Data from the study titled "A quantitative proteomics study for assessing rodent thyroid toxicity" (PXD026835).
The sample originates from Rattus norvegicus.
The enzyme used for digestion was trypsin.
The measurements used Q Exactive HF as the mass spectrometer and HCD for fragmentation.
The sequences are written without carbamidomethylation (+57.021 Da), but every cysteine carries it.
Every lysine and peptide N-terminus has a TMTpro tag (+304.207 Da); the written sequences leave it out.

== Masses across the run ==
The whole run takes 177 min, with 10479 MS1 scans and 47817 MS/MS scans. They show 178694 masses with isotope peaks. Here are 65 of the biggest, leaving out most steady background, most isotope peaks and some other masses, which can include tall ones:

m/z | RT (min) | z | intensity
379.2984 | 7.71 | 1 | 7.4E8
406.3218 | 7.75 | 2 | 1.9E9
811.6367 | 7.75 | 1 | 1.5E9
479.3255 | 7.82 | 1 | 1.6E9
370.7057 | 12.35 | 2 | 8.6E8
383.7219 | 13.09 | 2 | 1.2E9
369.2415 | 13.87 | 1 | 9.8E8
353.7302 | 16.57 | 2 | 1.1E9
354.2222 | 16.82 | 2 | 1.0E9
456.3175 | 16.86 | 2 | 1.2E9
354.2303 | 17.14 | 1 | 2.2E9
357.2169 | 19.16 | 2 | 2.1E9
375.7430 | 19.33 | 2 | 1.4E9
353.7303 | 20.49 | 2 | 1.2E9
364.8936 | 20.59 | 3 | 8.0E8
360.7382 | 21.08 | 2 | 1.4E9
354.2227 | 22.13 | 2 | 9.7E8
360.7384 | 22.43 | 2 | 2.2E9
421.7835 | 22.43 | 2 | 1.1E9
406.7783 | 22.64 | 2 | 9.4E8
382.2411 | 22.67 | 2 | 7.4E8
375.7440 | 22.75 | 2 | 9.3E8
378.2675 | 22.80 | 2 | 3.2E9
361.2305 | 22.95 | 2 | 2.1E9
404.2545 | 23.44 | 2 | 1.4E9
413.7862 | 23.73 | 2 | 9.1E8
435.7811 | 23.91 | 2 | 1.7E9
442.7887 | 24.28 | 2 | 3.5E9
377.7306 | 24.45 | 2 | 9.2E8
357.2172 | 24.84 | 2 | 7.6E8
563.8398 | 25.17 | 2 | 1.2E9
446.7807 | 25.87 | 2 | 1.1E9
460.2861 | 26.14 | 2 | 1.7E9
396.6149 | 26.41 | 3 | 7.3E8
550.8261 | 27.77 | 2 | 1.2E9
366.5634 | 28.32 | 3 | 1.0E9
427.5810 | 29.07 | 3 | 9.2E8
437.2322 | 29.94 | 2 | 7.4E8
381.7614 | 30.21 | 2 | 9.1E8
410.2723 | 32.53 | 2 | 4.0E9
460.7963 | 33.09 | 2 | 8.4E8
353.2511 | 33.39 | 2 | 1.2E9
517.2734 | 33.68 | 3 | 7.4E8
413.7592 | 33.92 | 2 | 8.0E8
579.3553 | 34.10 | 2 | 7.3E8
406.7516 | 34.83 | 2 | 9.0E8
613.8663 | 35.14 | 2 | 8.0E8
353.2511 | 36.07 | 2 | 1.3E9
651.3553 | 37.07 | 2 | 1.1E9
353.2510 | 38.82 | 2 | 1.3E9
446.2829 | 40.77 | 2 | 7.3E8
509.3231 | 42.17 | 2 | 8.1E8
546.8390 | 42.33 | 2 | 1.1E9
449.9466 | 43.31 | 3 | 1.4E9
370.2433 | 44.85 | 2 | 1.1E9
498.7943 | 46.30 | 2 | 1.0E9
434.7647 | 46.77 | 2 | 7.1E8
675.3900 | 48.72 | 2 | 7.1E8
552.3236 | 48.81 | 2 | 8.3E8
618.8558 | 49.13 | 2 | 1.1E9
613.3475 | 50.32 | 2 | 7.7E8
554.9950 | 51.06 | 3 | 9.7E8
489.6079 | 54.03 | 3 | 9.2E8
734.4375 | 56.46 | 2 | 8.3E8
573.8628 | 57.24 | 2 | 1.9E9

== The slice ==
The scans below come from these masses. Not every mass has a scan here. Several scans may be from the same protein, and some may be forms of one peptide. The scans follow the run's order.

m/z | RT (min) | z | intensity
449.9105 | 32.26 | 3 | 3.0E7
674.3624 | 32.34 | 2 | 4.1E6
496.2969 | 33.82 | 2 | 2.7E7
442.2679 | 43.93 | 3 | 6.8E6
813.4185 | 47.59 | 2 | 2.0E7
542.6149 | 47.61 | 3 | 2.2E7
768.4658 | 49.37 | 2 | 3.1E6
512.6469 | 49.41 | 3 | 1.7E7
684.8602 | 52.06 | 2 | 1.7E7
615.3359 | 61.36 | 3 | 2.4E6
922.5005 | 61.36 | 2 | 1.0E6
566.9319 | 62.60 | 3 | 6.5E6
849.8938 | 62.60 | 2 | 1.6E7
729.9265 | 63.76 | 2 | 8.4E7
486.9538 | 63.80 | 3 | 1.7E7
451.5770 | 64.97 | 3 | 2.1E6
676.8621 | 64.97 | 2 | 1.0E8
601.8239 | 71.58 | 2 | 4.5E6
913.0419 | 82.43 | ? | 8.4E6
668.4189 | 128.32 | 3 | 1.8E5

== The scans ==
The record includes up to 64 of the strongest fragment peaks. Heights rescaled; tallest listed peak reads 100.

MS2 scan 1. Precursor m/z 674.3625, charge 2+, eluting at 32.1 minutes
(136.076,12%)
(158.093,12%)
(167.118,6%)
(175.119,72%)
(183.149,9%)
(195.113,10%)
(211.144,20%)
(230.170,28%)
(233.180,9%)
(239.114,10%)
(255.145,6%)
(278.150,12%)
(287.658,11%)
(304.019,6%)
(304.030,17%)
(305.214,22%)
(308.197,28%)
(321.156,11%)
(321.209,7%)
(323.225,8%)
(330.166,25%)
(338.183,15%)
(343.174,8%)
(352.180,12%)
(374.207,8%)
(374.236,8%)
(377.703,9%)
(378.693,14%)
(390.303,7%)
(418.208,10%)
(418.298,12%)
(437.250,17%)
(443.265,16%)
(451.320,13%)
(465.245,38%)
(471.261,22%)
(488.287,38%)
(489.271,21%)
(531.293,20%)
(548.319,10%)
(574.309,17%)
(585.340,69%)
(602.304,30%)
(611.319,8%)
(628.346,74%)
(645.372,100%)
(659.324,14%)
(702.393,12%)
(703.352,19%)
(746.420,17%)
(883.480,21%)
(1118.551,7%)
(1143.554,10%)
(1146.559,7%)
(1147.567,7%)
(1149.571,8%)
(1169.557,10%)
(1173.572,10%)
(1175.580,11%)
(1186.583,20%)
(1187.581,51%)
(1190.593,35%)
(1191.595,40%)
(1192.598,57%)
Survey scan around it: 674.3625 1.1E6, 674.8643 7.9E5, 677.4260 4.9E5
Potential peptides:
1. CHTPPLYR - firm
Peak annotations: y1 175.119, y2 338.183, y4 548.319, y5 645.372, y6 746.420, y7 883.480, b1 465.245, b2 602.304, b3 703.352, y1-NH3 158.093, y2-NH3 321.156, y4-NH3 531.293, y5-NH3 628.346, a1 437.250, a2 574.309, internal PPL 308.197, internal PLY 374.207, internal PPLY 471.261, imm(Y) 136.076, intact tag 305.214

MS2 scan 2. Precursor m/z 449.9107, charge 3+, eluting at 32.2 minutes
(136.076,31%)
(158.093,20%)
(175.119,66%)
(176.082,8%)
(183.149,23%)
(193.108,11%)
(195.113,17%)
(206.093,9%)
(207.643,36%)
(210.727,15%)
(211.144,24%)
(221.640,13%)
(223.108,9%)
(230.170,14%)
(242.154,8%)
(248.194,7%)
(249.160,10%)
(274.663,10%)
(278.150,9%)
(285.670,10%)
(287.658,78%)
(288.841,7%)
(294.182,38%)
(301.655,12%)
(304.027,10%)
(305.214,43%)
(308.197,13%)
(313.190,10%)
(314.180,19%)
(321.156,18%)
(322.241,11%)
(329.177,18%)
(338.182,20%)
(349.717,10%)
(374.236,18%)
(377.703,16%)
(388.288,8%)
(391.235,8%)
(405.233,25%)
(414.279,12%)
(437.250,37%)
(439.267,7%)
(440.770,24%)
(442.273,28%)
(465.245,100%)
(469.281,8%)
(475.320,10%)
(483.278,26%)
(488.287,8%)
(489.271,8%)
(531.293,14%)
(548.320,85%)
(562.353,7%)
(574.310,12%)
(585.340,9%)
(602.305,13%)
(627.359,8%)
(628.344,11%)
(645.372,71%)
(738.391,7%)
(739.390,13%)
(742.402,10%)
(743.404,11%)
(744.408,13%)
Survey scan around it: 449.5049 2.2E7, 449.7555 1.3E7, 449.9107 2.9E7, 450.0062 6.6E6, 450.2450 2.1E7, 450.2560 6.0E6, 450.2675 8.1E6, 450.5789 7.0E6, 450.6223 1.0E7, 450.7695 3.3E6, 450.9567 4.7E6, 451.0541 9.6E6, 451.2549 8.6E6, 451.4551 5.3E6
Same neutral mass as scan 1, in a different charge state and at about the same time. Recurring here: that scan's b1, b2, y1, y2, y4 and y5.
Potential peptides:
1. CHTPPLYR - firm
Peak annotations: y1 175.119, y2 338.182, y4 548.320, y4++ 274.663, y5 645.372, b1 465.245, b2 602.305, b2++ 301.655, y1-NH3 158.093, y2-NH3 321.156, y4-NH3 531.293, y5-NH3 628.344, a1 437.250, a2 574.310, internal PL-CO 183.149, internal PP 195.113, internal PL 211.144, internal PPL 308.197, imm(Y) 136.076, intact tag 305.214

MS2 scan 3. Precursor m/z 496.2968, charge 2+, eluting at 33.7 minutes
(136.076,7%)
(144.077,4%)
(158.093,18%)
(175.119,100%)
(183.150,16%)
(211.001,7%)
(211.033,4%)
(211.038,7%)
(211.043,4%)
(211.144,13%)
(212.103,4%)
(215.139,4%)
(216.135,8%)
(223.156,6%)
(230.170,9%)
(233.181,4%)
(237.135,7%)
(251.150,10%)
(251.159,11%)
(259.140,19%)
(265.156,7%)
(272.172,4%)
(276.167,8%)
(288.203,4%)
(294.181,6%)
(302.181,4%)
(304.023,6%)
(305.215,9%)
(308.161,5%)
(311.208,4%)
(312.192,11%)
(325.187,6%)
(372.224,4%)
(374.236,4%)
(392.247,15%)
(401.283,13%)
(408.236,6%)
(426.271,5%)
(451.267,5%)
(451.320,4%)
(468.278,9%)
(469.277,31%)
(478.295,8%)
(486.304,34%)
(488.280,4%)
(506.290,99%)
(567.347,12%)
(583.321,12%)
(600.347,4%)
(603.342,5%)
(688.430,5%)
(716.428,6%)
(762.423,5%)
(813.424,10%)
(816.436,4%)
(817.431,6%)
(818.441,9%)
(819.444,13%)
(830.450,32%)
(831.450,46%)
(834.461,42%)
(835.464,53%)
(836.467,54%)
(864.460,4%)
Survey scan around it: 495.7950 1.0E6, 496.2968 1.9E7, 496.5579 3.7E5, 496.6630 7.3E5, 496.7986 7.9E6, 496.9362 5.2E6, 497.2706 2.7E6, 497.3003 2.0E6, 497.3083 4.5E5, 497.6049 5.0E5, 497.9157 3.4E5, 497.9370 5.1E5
Potential peptides:
1. SGGPITR - good
Peak annotations: y1 175.119, y2 276.167, y4 486.304, y6 600.347, b1 392.247, b3 506.290, b4 603.342, b5 716.428, y1-NH3 158.093, y2-NH3 259.140, y3-NH3 372.224, y4-NH3 469.277, y6-NH3 583.321, b3-H2O 488.280, a3 478.295, a5 688.430, internal PI-CO 183.150, internal PI 211.144, internal GGP 212.103, internal IT 215.139, internal PIT-H2O 294.181, internal PIT 312.192, internal GGPI 325.187, intact tag 305.215

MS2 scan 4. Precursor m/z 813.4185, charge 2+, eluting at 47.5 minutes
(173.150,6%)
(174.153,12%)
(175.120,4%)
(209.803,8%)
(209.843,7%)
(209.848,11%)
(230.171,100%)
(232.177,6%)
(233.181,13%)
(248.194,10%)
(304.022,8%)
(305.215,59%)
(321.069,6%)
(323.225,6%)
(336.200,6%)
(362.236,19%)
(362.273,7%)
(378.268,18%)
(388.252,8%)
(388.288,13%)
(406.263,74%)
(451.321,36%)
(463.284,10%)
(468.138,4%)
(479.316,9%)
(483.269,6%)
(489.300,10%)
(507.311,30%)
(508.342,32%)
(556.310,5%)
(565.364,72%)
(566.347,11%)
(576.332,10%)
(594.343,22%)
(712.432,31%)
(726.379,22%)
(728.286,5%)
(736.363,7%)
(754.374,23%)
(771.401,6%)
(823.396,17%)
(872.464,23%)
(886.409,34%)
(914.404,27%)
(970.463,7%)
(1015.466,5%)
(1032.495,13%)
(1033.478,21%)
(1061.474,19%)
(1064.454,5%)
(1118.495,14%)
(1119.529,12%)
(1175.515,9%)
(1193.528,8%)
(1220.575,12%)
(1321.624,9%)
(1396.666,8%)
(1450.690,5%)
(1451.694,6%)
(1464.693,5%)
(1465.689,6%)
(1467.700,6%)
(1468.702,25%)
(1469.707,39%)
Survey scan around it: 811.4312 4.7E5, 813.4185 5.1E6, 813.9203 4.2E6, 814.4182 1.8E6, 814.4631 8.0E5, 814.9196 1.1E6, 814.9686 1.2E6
Potential peptides:
1. TTSCCFGGK - firm
Peak annotations: y1 451.321, y2 508.342, y3 565.364, y4 712.432, y5 872.464, y6 1032.495, y7 1119.529, y8 1220.575, b1 406.263, b2 507.311, b3 594.343, b4 754.374, b5 914.404, b6 1061.474, b7 1118.495, b8 1175.515, y6-NH3 1015.466, b2-H2O 489.300, b3-H2O 576.332, b4-H2O 736.363, a1 378.268, a2 479.316, a3 566.347, a4 726.379, a5 886.409, a6 1033.478, internal CC 321.069, internal CCF 468.138, intact tag 305.215

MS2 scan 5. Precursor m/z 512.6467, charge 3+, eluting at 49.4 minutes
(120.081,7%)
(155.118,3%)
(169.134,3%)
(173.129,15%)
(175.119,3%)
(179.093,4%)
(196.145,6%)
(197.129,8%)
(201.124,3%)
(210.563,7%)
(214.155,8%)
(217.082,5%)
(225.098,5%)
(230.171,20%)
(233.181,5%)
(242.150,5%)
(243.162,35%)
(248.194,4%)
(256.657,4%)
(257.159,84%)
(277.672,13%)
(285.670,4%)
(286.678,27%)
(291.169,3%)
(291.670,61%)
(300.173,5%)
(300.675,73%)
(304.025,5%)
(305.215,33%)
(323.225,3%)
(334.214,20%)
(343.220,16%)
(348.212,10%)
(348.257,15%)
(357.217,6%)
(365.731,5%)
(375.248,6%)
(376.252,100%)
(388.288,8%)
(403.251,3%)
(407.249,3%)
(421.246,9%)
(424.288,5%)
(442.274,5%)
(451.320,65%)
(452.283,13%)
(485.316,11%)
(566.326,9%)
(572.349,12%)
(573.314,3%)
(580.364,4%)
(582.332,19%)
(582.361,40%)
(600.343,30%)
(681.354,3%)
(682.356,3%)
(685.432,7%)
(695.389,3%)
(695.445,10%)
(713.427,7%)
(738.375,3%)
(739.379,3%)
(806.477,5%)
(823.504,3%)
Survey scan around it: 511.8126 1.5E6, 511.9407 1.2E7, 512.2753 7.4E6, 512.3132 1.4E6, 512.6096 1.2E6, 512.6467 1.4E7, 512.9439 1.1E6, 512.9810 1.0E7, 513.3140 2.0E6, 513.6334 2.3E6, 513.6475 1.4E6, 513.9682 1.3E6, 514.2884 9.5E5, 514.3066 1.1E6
Potential peptides:
1. AHSIQIMK - firm
Peak annotations: y1 451.320, y2 582.361, y3 695.445, y4 823.504, b1 376.252, b2++ 257.159, b3 600.343, b3++ 300.675, b4 713.427, b4++ 357.217, b5++ 421.246, y4-NH3 806.477, b3-H2O 582.332, b3-H2O++ 291.670, b4-H2O++ 348.212, a1 348.257, a2 485.316, a3 572.349, a4 685.432, internal SI-CO 173.129, internal SI 201.124, internal IQ-CO 214.155, internal HS 225.098, internal IQ 242.150, intact tag 305.215

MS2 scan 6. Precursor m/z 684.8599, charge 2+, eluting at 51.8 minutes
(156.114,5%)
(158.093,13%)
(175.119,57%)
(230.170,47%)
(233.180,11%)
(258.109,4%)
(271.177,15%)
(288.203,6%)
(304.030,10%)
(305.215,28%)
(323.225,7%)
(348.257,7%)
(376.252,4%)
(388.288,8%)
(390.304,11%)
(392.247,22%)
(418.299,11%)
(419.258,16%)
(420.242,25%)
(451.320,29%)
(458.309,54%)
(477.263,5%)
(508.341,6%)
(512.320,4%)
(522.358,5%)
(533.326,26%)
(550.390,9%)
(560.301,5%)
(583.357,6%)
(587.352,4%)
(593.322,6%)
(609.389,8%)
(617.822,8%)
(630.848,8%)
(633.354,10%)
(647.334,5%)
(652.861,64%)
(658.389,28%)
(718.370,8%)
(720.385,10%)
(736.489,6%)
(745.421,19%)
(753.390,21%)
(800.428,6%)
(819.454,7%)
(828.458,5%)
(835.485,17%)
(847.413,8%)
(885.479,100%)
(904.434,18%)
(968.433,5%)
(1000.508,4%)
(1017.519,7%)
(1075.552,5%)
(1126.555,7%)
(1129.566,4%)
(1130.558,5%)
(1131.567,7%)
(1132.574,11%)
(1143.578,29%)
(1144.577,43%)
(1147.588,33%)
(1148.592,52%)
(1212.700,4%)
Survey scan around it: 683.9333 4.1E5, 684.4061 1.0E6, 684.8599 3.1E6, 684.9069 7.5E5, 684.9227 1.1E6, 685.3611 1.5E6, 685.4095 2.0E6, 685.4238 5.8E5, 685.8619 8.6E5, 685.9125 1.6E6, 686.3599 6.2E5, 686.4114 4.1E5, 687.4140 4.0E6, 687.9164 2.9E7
Potential peptides:
1. DGM[+15.9949]SAEGLLR - firm
Peak annotations: y1 175.119, y2 288.203, y4 458.309, y5 587.352, y6 658.389, y7 745.421, b1 420.242, b2 477.263, b7 968.433, y1-NH3 158.093, y2-NH3 271.177, y8-CH4SO 828.458, y9-CH4SO 885.479, b3-CH4SO 560.301, b4-CH4SO 647.334, b5-CH4SO 718.370, b6-CH4SO 847.413, b7-CH4SO 904.434, b8-CH4SO 1017.519, a1 392.247, precursor-CH4SO++ 652.861, internal AEG 258.109, intact tag 305.215

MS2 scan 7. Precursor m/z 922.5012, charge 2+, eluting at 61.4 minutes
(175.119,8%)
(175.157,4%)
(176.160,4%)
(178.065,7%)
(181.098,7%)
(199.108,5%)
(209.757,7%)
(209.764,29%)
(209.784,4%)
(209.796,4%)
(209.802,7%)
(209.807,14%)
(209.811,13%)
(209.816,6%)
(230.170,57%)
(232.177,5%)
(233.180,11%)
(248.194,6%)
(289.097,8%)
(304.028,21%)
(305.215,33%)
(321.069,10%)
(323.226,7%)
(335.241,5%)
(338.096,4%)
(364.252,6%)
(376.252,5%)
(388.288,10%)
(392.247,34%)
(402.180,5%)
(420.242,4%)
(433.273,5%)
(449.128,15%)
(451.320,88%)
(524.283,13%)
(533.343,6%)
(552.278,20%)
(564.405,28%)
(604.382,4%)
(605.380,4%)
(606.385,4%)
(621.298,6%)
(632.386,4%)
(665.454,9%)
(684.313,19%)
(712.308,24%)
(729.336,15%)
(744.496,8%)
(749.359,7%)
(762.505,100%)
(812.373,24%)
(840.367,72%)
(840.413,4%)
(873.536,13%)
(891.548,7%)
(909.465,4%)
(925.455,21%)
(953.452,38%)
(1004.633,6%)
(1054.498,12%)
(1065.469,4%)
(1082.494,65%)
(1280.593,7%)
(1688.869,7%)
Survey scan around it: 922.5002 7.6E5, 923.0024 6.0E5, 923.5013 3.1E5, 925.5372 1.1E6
Potential peptides:
1. SCCQLEPTLK - firm
Peak annotations: y1 451.320, y2 564.405, y3 665.454, y4 762.505, y5 891.548, y6 1004.633, b1 392.247, b2 552.278, b3 712.308, b4 840.367, b5 953.452, b6 1082.494, b8 1280.593, y4-H2O 744.496, y5-H2O 873.536, b6-NH3 1065.469, a1 364.252, a2 524.283, a3 684.313, a4 812.373, a5 925.455, a6 1054.498, internal PT-H2O 181.098, internal PT 199.108, internal CQ 289.097, internal CC 321.069, internal CQL 402.180, internal CCQ 449.128, intact tag 305.215

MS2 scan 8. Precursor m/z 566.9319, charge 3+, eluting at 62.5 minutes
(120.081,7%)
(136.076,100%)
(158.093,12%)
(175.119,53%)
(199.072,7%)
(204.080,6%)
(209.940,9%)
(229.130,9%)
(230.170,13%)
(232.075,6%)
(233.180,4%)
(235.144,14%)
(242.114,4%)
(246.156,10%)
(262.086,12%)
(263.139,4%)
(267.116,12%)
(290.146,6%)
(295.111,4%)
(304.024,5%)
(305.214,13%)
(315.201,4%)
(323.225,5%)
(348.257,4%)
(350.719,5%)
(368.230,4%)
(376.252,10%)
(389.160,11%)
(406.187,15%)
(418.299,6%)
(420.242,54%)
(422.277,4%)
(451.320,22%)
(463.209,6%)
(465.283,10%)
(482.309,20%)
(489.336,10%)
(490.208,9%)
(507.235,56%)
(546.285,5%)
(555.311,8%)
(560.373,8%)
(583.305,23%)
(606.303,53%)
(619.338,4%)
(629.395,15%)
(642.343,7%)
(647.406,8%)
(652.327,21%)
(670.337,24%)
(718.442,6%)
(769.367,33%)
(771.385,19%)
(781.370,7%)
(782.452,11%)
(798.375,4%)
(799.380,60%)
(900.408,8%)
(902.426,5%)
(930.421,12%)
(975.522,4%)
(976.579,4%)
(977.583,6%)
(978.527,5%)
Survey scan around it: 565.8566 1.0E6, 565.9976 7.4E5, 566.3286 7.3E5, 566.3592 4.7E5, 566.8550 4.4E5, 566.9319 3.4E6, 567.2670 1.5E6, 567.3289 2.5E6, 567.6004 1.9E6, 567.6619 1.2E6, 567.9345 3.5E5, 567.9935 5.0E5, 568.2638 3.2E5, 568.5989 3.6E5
Potential peptides:
1. DYSEMYVTCAR - firm
Peak annotations: y1 175.119, y2 246.156, y3 406.187, y4 507.235, y5 606.303, y6 769.367, y7 900.408, b1 420.242, b2 583.305, b3 670.337, b4 799.380, b5 930.421, y1-NH3 158.093, y2-NH3 229.130, y3-NH3 389.160, y4-NH3 490.208, b3-H2O 652.327, b4-H2O 781.370, a2 555.311, a3 642.343, a4 771.385, a5 902.426, internal CA-CO 204.080, internal CA 232.075, internal YV-CO 235.144, internal TC 262.086, internal YV 263.139, internal MY-CO 267.116, internal MY 295.111, imm(Y) 136.076, intact tag 305.214
Apparently also in the isolation window: AIASAAEGGSVPPIR, 3+, precursor 567.33. Ions: y4 482.309, b2 489.336, b3 560.373, b4 647.406, b5 718.442, y8 782.452

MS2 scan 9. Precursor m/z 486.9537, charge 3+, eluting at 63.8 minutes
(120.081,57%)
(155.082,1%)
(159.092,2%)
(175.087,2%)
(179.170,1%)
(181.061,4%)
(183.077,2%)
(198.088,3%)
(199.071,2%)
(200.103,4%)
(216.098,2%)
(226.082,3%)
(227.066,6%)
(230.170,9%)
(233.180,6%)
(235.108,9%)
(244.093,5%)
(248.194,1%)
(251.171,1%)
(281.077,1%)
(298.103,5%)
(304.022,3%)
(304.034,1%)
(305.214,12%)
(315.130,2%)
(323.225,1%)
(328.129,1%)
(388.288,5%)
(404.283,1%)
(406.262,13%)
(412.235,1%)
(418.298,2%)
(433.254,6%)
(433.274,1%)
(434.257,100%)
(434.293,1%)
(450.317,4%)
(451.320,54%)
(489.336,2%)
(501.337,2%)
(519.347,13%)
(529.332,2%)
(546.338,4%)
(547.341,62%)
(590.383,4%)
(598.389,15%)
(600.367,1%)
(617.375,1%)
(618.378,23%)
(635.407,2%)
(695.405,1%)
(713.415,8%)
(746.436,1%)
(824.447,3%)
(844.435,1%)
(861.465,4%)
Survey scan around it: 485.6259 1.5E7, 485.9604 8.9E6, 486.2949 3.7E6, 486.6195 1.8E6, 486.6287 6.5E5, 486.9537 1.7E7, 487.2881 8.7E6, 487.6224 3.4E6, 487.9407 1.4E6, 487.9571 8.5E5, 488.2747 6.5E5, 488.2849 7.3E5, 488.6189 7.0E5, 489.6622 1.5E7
Potential peptides:
1. EIAQDFK - firm
Peak annotations: y1 451.320, y2 598.389, y3 713.415, b1 434.257, b2 547.341, b3 618.378, b4 746.436, b5 861.465, y1-NH3 434.293, y3-H2O 695.405, y4-NH3 824.447, y4-H2O++ 412.235, b2-H2O 529.332, b3-H2O 600.367, b5-NH3 844.435, a1 406.262, a2 519.347, a3 590.383, internal AQ 200.103, internal QD-CO 216.098, internal QD 244.093, internal AQD 315.130, imm(F) 120.081, intact tag 305.214

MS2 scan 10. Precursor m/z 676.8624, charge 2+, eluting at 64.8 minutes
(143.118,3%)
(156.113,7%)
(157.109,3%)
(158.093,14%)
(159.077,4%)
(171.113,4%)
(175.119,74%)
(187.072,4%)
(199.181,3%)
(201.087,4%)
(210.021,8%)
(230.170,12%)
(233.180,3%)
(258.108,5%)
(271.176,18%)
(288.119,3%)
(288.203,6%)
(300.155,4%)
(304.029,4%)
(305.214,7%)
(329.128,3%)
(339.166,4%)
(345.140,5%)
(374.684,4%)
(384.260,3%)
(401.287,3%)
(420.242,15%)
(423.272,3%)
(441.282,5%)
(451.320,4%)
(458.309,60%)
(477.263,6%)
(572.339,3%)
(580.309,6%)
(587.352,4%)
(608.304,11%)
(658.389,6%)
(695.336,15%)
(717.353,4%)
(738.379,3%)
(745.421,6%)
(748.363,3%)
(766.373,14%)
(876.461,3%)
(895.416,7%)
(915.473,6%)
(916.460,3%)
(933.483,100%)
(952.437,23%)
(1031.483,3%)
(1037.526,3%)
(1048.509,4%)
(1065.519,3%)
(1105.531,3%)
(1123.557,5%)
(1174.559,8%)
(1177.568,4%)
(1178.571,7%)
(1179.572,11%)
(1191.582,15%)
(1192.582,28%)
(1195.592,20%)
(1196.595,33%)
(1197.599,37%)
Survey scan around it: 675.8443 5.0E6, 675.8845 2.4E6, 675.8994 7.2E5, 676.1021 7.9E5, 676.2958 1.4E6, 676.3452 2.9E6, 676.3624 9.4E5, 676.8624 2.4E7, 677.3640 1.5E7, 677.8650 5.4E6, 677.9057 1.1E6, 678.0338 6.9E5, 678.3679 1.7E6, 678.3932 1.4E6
Compared with scan 6, this peptide measures about 16.00 Da lighter. The peaks in common include that scan's b1, b2, y1, y2, y4, y5, y6 and y7. Moved by the same mass: that scan's b7 to 952.437.
Potential peptides:
1. DGMSAEGLLR - firm
Peak annotations: y1 175.119, y2 288.203, y3 401.287, y4 458.309, y5 587.352, y6 658.389, y7 745.421, y8 876.461, y9 933.483, b1 420.242, b2 477.263, b3 608.304, b4 695.336, b5 766.373, b6 895.416, b7 952.437, b8 1065.519, y1-H2O 157.109, y1-NH3 158.093, y2-NH3 271.176, y3-NH3 384.260, y4-NH3 441.282, y9-H2O 915.473, y9-NH3 916.460, b5-H2O 748.363, a3 580.309, a5 738.379, a8 1037.526, internal GL-CO 143.118, internal SA 159.077, internal GL 171.113, internal EG 187.072, internal AE 201.087, internal AEG 258.108, internal SAE 288.119, internal EGL 300.155, internal SAEG 345.140, intact tag 305.214

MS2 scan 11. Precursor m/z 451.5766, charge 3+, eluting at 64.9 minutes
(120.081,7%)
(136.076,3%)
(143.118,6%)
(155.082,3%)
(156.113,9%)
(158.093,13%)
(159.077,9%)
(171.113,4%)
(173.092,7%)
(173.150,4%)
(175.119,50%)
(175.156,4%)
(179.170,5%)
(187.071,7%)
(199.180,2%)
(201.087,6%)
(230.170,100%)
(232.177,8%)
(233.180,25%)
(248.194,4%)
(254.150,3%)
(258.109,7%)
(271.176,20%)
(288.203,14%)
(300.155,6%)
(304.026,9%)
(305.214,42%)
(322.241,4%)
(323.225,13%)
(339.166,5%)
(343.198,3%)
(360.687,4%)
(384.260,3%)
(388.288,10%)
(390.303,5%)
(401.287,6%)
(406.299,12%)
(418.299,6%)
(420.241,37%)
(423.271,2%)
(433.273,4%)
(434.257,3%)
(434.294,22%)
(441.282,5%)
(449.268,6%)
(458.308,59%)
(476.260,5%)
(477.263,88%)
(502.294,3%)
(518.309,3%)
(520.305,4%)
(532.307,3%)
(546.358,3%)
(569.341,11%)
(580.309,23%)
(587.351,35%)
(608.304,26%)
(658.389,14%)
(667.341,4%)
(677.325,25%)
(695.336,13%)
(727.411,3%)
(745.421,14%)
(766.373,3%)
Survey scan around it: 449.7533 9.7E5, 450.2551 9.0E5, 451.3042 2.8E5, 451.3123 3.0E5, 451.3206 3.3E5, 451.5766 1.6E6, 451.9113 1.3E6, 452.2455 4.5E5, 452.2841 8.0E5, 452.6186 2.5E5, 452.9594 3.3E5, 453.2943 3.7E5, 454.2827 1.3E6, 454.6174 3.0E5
Same neutral mass as scan 10, at another charge and at about the same time. Shared peaks include scan 10's b5, y1, y2, y3, y4, y5, y6 and y7.
Potential peptides:
1. DGMSAEGLLR - firm
Peak annotations: y1 175.119, y2 288.203, y3 401.287, y4 458.308, y5 587.351, y6 658.389, y7 745.421, b1 420.241, b2 477.263, b3 608.304, b4 695.336, b5 766.373, y1-NH3 158.093, y2-NH3 271.176, y3-NH3 384.260, y4-NH3 441.282, y5-H2O 569.341, y7-H2O 727.411, b4-H2O 677.325, a2 449.268, a3 580.309, a4 667.341, internal GL-CO 143.118, internal SA 159.077, internal GL 171.113, internal AE-CO 173.092, internal EG 187.071, internal AE 201.087, internal AEG 258.109, internal EGL 300.155, intact tag 305.214

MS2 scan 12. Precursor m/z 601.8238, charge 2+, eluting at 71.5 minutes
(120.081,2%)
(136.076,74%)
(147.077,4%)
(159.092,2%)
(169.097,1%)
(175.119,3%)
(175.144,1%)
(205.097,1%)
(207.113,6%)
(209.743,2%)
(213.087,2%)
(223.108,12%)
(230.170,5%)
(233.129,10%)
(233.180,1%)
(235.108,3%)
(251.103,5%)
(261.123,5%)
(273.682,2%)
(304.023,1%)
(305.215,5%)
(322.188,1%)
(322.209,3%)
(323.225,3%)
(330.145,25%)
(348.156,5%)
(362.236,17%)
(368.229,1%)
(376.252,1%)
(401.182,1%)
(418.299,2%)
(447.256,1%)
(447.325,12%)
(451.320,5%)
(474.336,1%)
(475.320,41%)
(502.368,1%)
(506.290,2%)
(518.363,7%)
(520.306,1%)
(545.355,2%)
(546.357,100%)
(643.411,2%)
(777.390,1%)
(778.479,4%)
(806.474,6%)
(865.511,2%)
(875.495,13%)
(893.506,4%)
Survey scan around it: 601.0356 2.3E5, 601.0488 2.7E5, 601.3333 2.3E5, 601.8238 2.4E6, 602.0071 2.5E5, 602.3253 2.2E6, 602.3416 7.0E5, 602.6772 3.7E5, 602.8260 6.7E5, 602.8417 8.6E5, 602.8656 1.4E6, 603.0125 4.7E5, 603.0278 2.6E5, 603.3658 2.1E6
Potential peptides:
1. GIAPYSYAG - firm
Peak annotations: y2 147.077, b1 362.236, b2 475.320, b3 546.357, b4 643.411, b5 806.474, b6 893.506, b6-H2O 875.495, a2 447.325, a3 518.363, a5 778.479, a6 865.511, internal AP 169.097, internal YA-CO 207.113, internal YS-CO 223.108, internal PY-CO 233.129, internal YA 235.108, internal YS 251.103, internal PY 261.123, internal PYS-H2O 330.145, internal PYS 348.156, imm(Y) 136.076, intact tag 305.215

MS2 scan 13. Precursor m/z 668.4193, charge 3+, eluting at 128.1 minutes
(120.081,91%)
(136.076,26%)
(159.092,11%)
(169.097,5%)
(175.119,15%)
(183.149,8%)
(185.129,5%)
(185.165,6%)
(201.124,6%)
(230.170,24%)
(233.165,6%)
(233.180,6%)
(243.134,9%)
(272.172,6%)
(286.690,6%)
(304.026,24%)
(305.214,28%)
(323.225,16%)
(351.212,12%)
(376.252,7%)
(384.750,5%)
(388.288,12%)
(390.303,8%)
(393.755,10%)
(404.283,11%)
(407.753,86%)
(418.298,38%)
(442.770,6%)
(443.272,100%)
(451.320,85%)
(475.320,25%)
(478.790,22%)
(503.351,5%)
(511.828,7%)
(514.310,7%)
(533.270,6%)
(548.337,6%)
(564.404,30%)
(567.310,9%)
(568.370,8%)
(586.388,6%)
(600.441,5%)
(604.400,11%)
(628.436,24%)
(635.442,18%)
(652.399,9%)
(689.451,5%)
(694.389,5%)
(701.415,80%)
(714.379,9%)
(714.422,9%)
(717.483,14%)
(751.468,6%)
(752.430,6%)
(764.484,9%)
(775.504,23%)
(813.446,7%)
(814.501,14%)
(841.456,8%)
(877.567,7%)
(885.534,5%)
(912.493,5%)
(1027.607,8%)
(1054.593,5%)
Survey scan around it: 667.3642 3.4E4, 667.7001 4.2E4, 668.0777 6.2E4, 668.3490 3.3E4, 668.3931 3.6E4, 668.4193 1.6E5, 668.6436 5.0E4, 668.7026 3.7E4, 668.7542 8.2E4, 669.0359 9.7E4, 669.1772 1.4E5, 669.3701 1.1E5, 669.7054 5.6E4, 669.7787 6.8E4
Potential peptides:
1. GLPEIAAAVLEALK - firm
Peak annotations: y1 451.320, y2 564.404, y3 635.442, y4 764.484, y5 877.567, b2 475.320, b4 701.415, b5 814.501, b6 885.534, b8 1027.607, intact tag 305.214

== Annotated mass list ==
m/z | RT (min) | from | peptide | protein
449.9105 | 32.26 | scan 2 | CHTPPLYR | Rpl18a
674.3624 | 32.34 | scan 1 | CHTPPLYR | Rpl18a
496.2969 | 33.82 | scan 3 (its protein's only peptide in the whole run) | SGGPITR | Prdm2 (rests on one peptide)
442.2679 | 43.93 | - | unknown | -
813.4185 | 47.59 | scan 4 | TTSCCFGGK | Rgn
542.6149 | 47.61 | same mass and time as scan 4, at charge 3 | TTSCCFGGK | Rgn
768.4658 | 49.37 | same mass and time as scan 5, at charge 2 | AHSIQIMK | Rpl18a
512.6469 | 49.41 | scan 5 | AHSIQIMK | Rpl18a
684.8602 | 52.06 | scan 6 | DGM[+15.9949]SAEGLLR | Rgn
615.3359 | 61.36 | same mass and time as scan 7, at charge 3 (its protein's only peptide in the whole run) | SCCQLEPTLK | Dao (rests on one peptide)
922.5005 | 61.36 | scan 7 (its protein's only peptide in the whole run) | SCCQLEPTLK | Dao (rests on one peptide)
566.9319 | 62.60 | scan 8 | DYSEMYVTCAR | Rgn
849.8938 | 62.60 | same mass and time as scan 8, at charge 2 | DYSEMYVTCAR | Rgn
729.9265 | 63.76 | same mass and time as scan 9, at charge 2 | EIAQDFK | Histone H3.1 (Q6LED0) (or a close relative)
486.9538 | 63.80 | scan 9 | EIAQDFK | Histone H3.1 (Q6LED0) (or a close relative)
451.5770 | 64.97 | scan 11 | DGMSAEGLLR | Rgn
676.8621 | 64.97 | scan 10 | DGMSAEGLLR | Rgn
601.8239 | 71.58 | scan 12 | GIAPYSYAG | Rgn
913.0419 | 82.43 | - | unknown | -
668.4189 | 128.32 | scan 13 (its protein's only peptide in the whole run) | GLPEIAAAVLEALK | Idnk (rests on one peptide)

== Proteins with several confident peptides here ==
- Scans 1, 2 and 5: 2 peptides of Large ribosomal subunit protein eL20 (Rpl18a, P62718). These scans cover residues 22-29 and 121-128 of its 176 residues.
- Scans 4, 6, 8, 10, 11 and 12: 4 peptides of Regucalcin (Rgn, Q03336). These scans cover residues 245-274 and 291-299 of its 299 residues.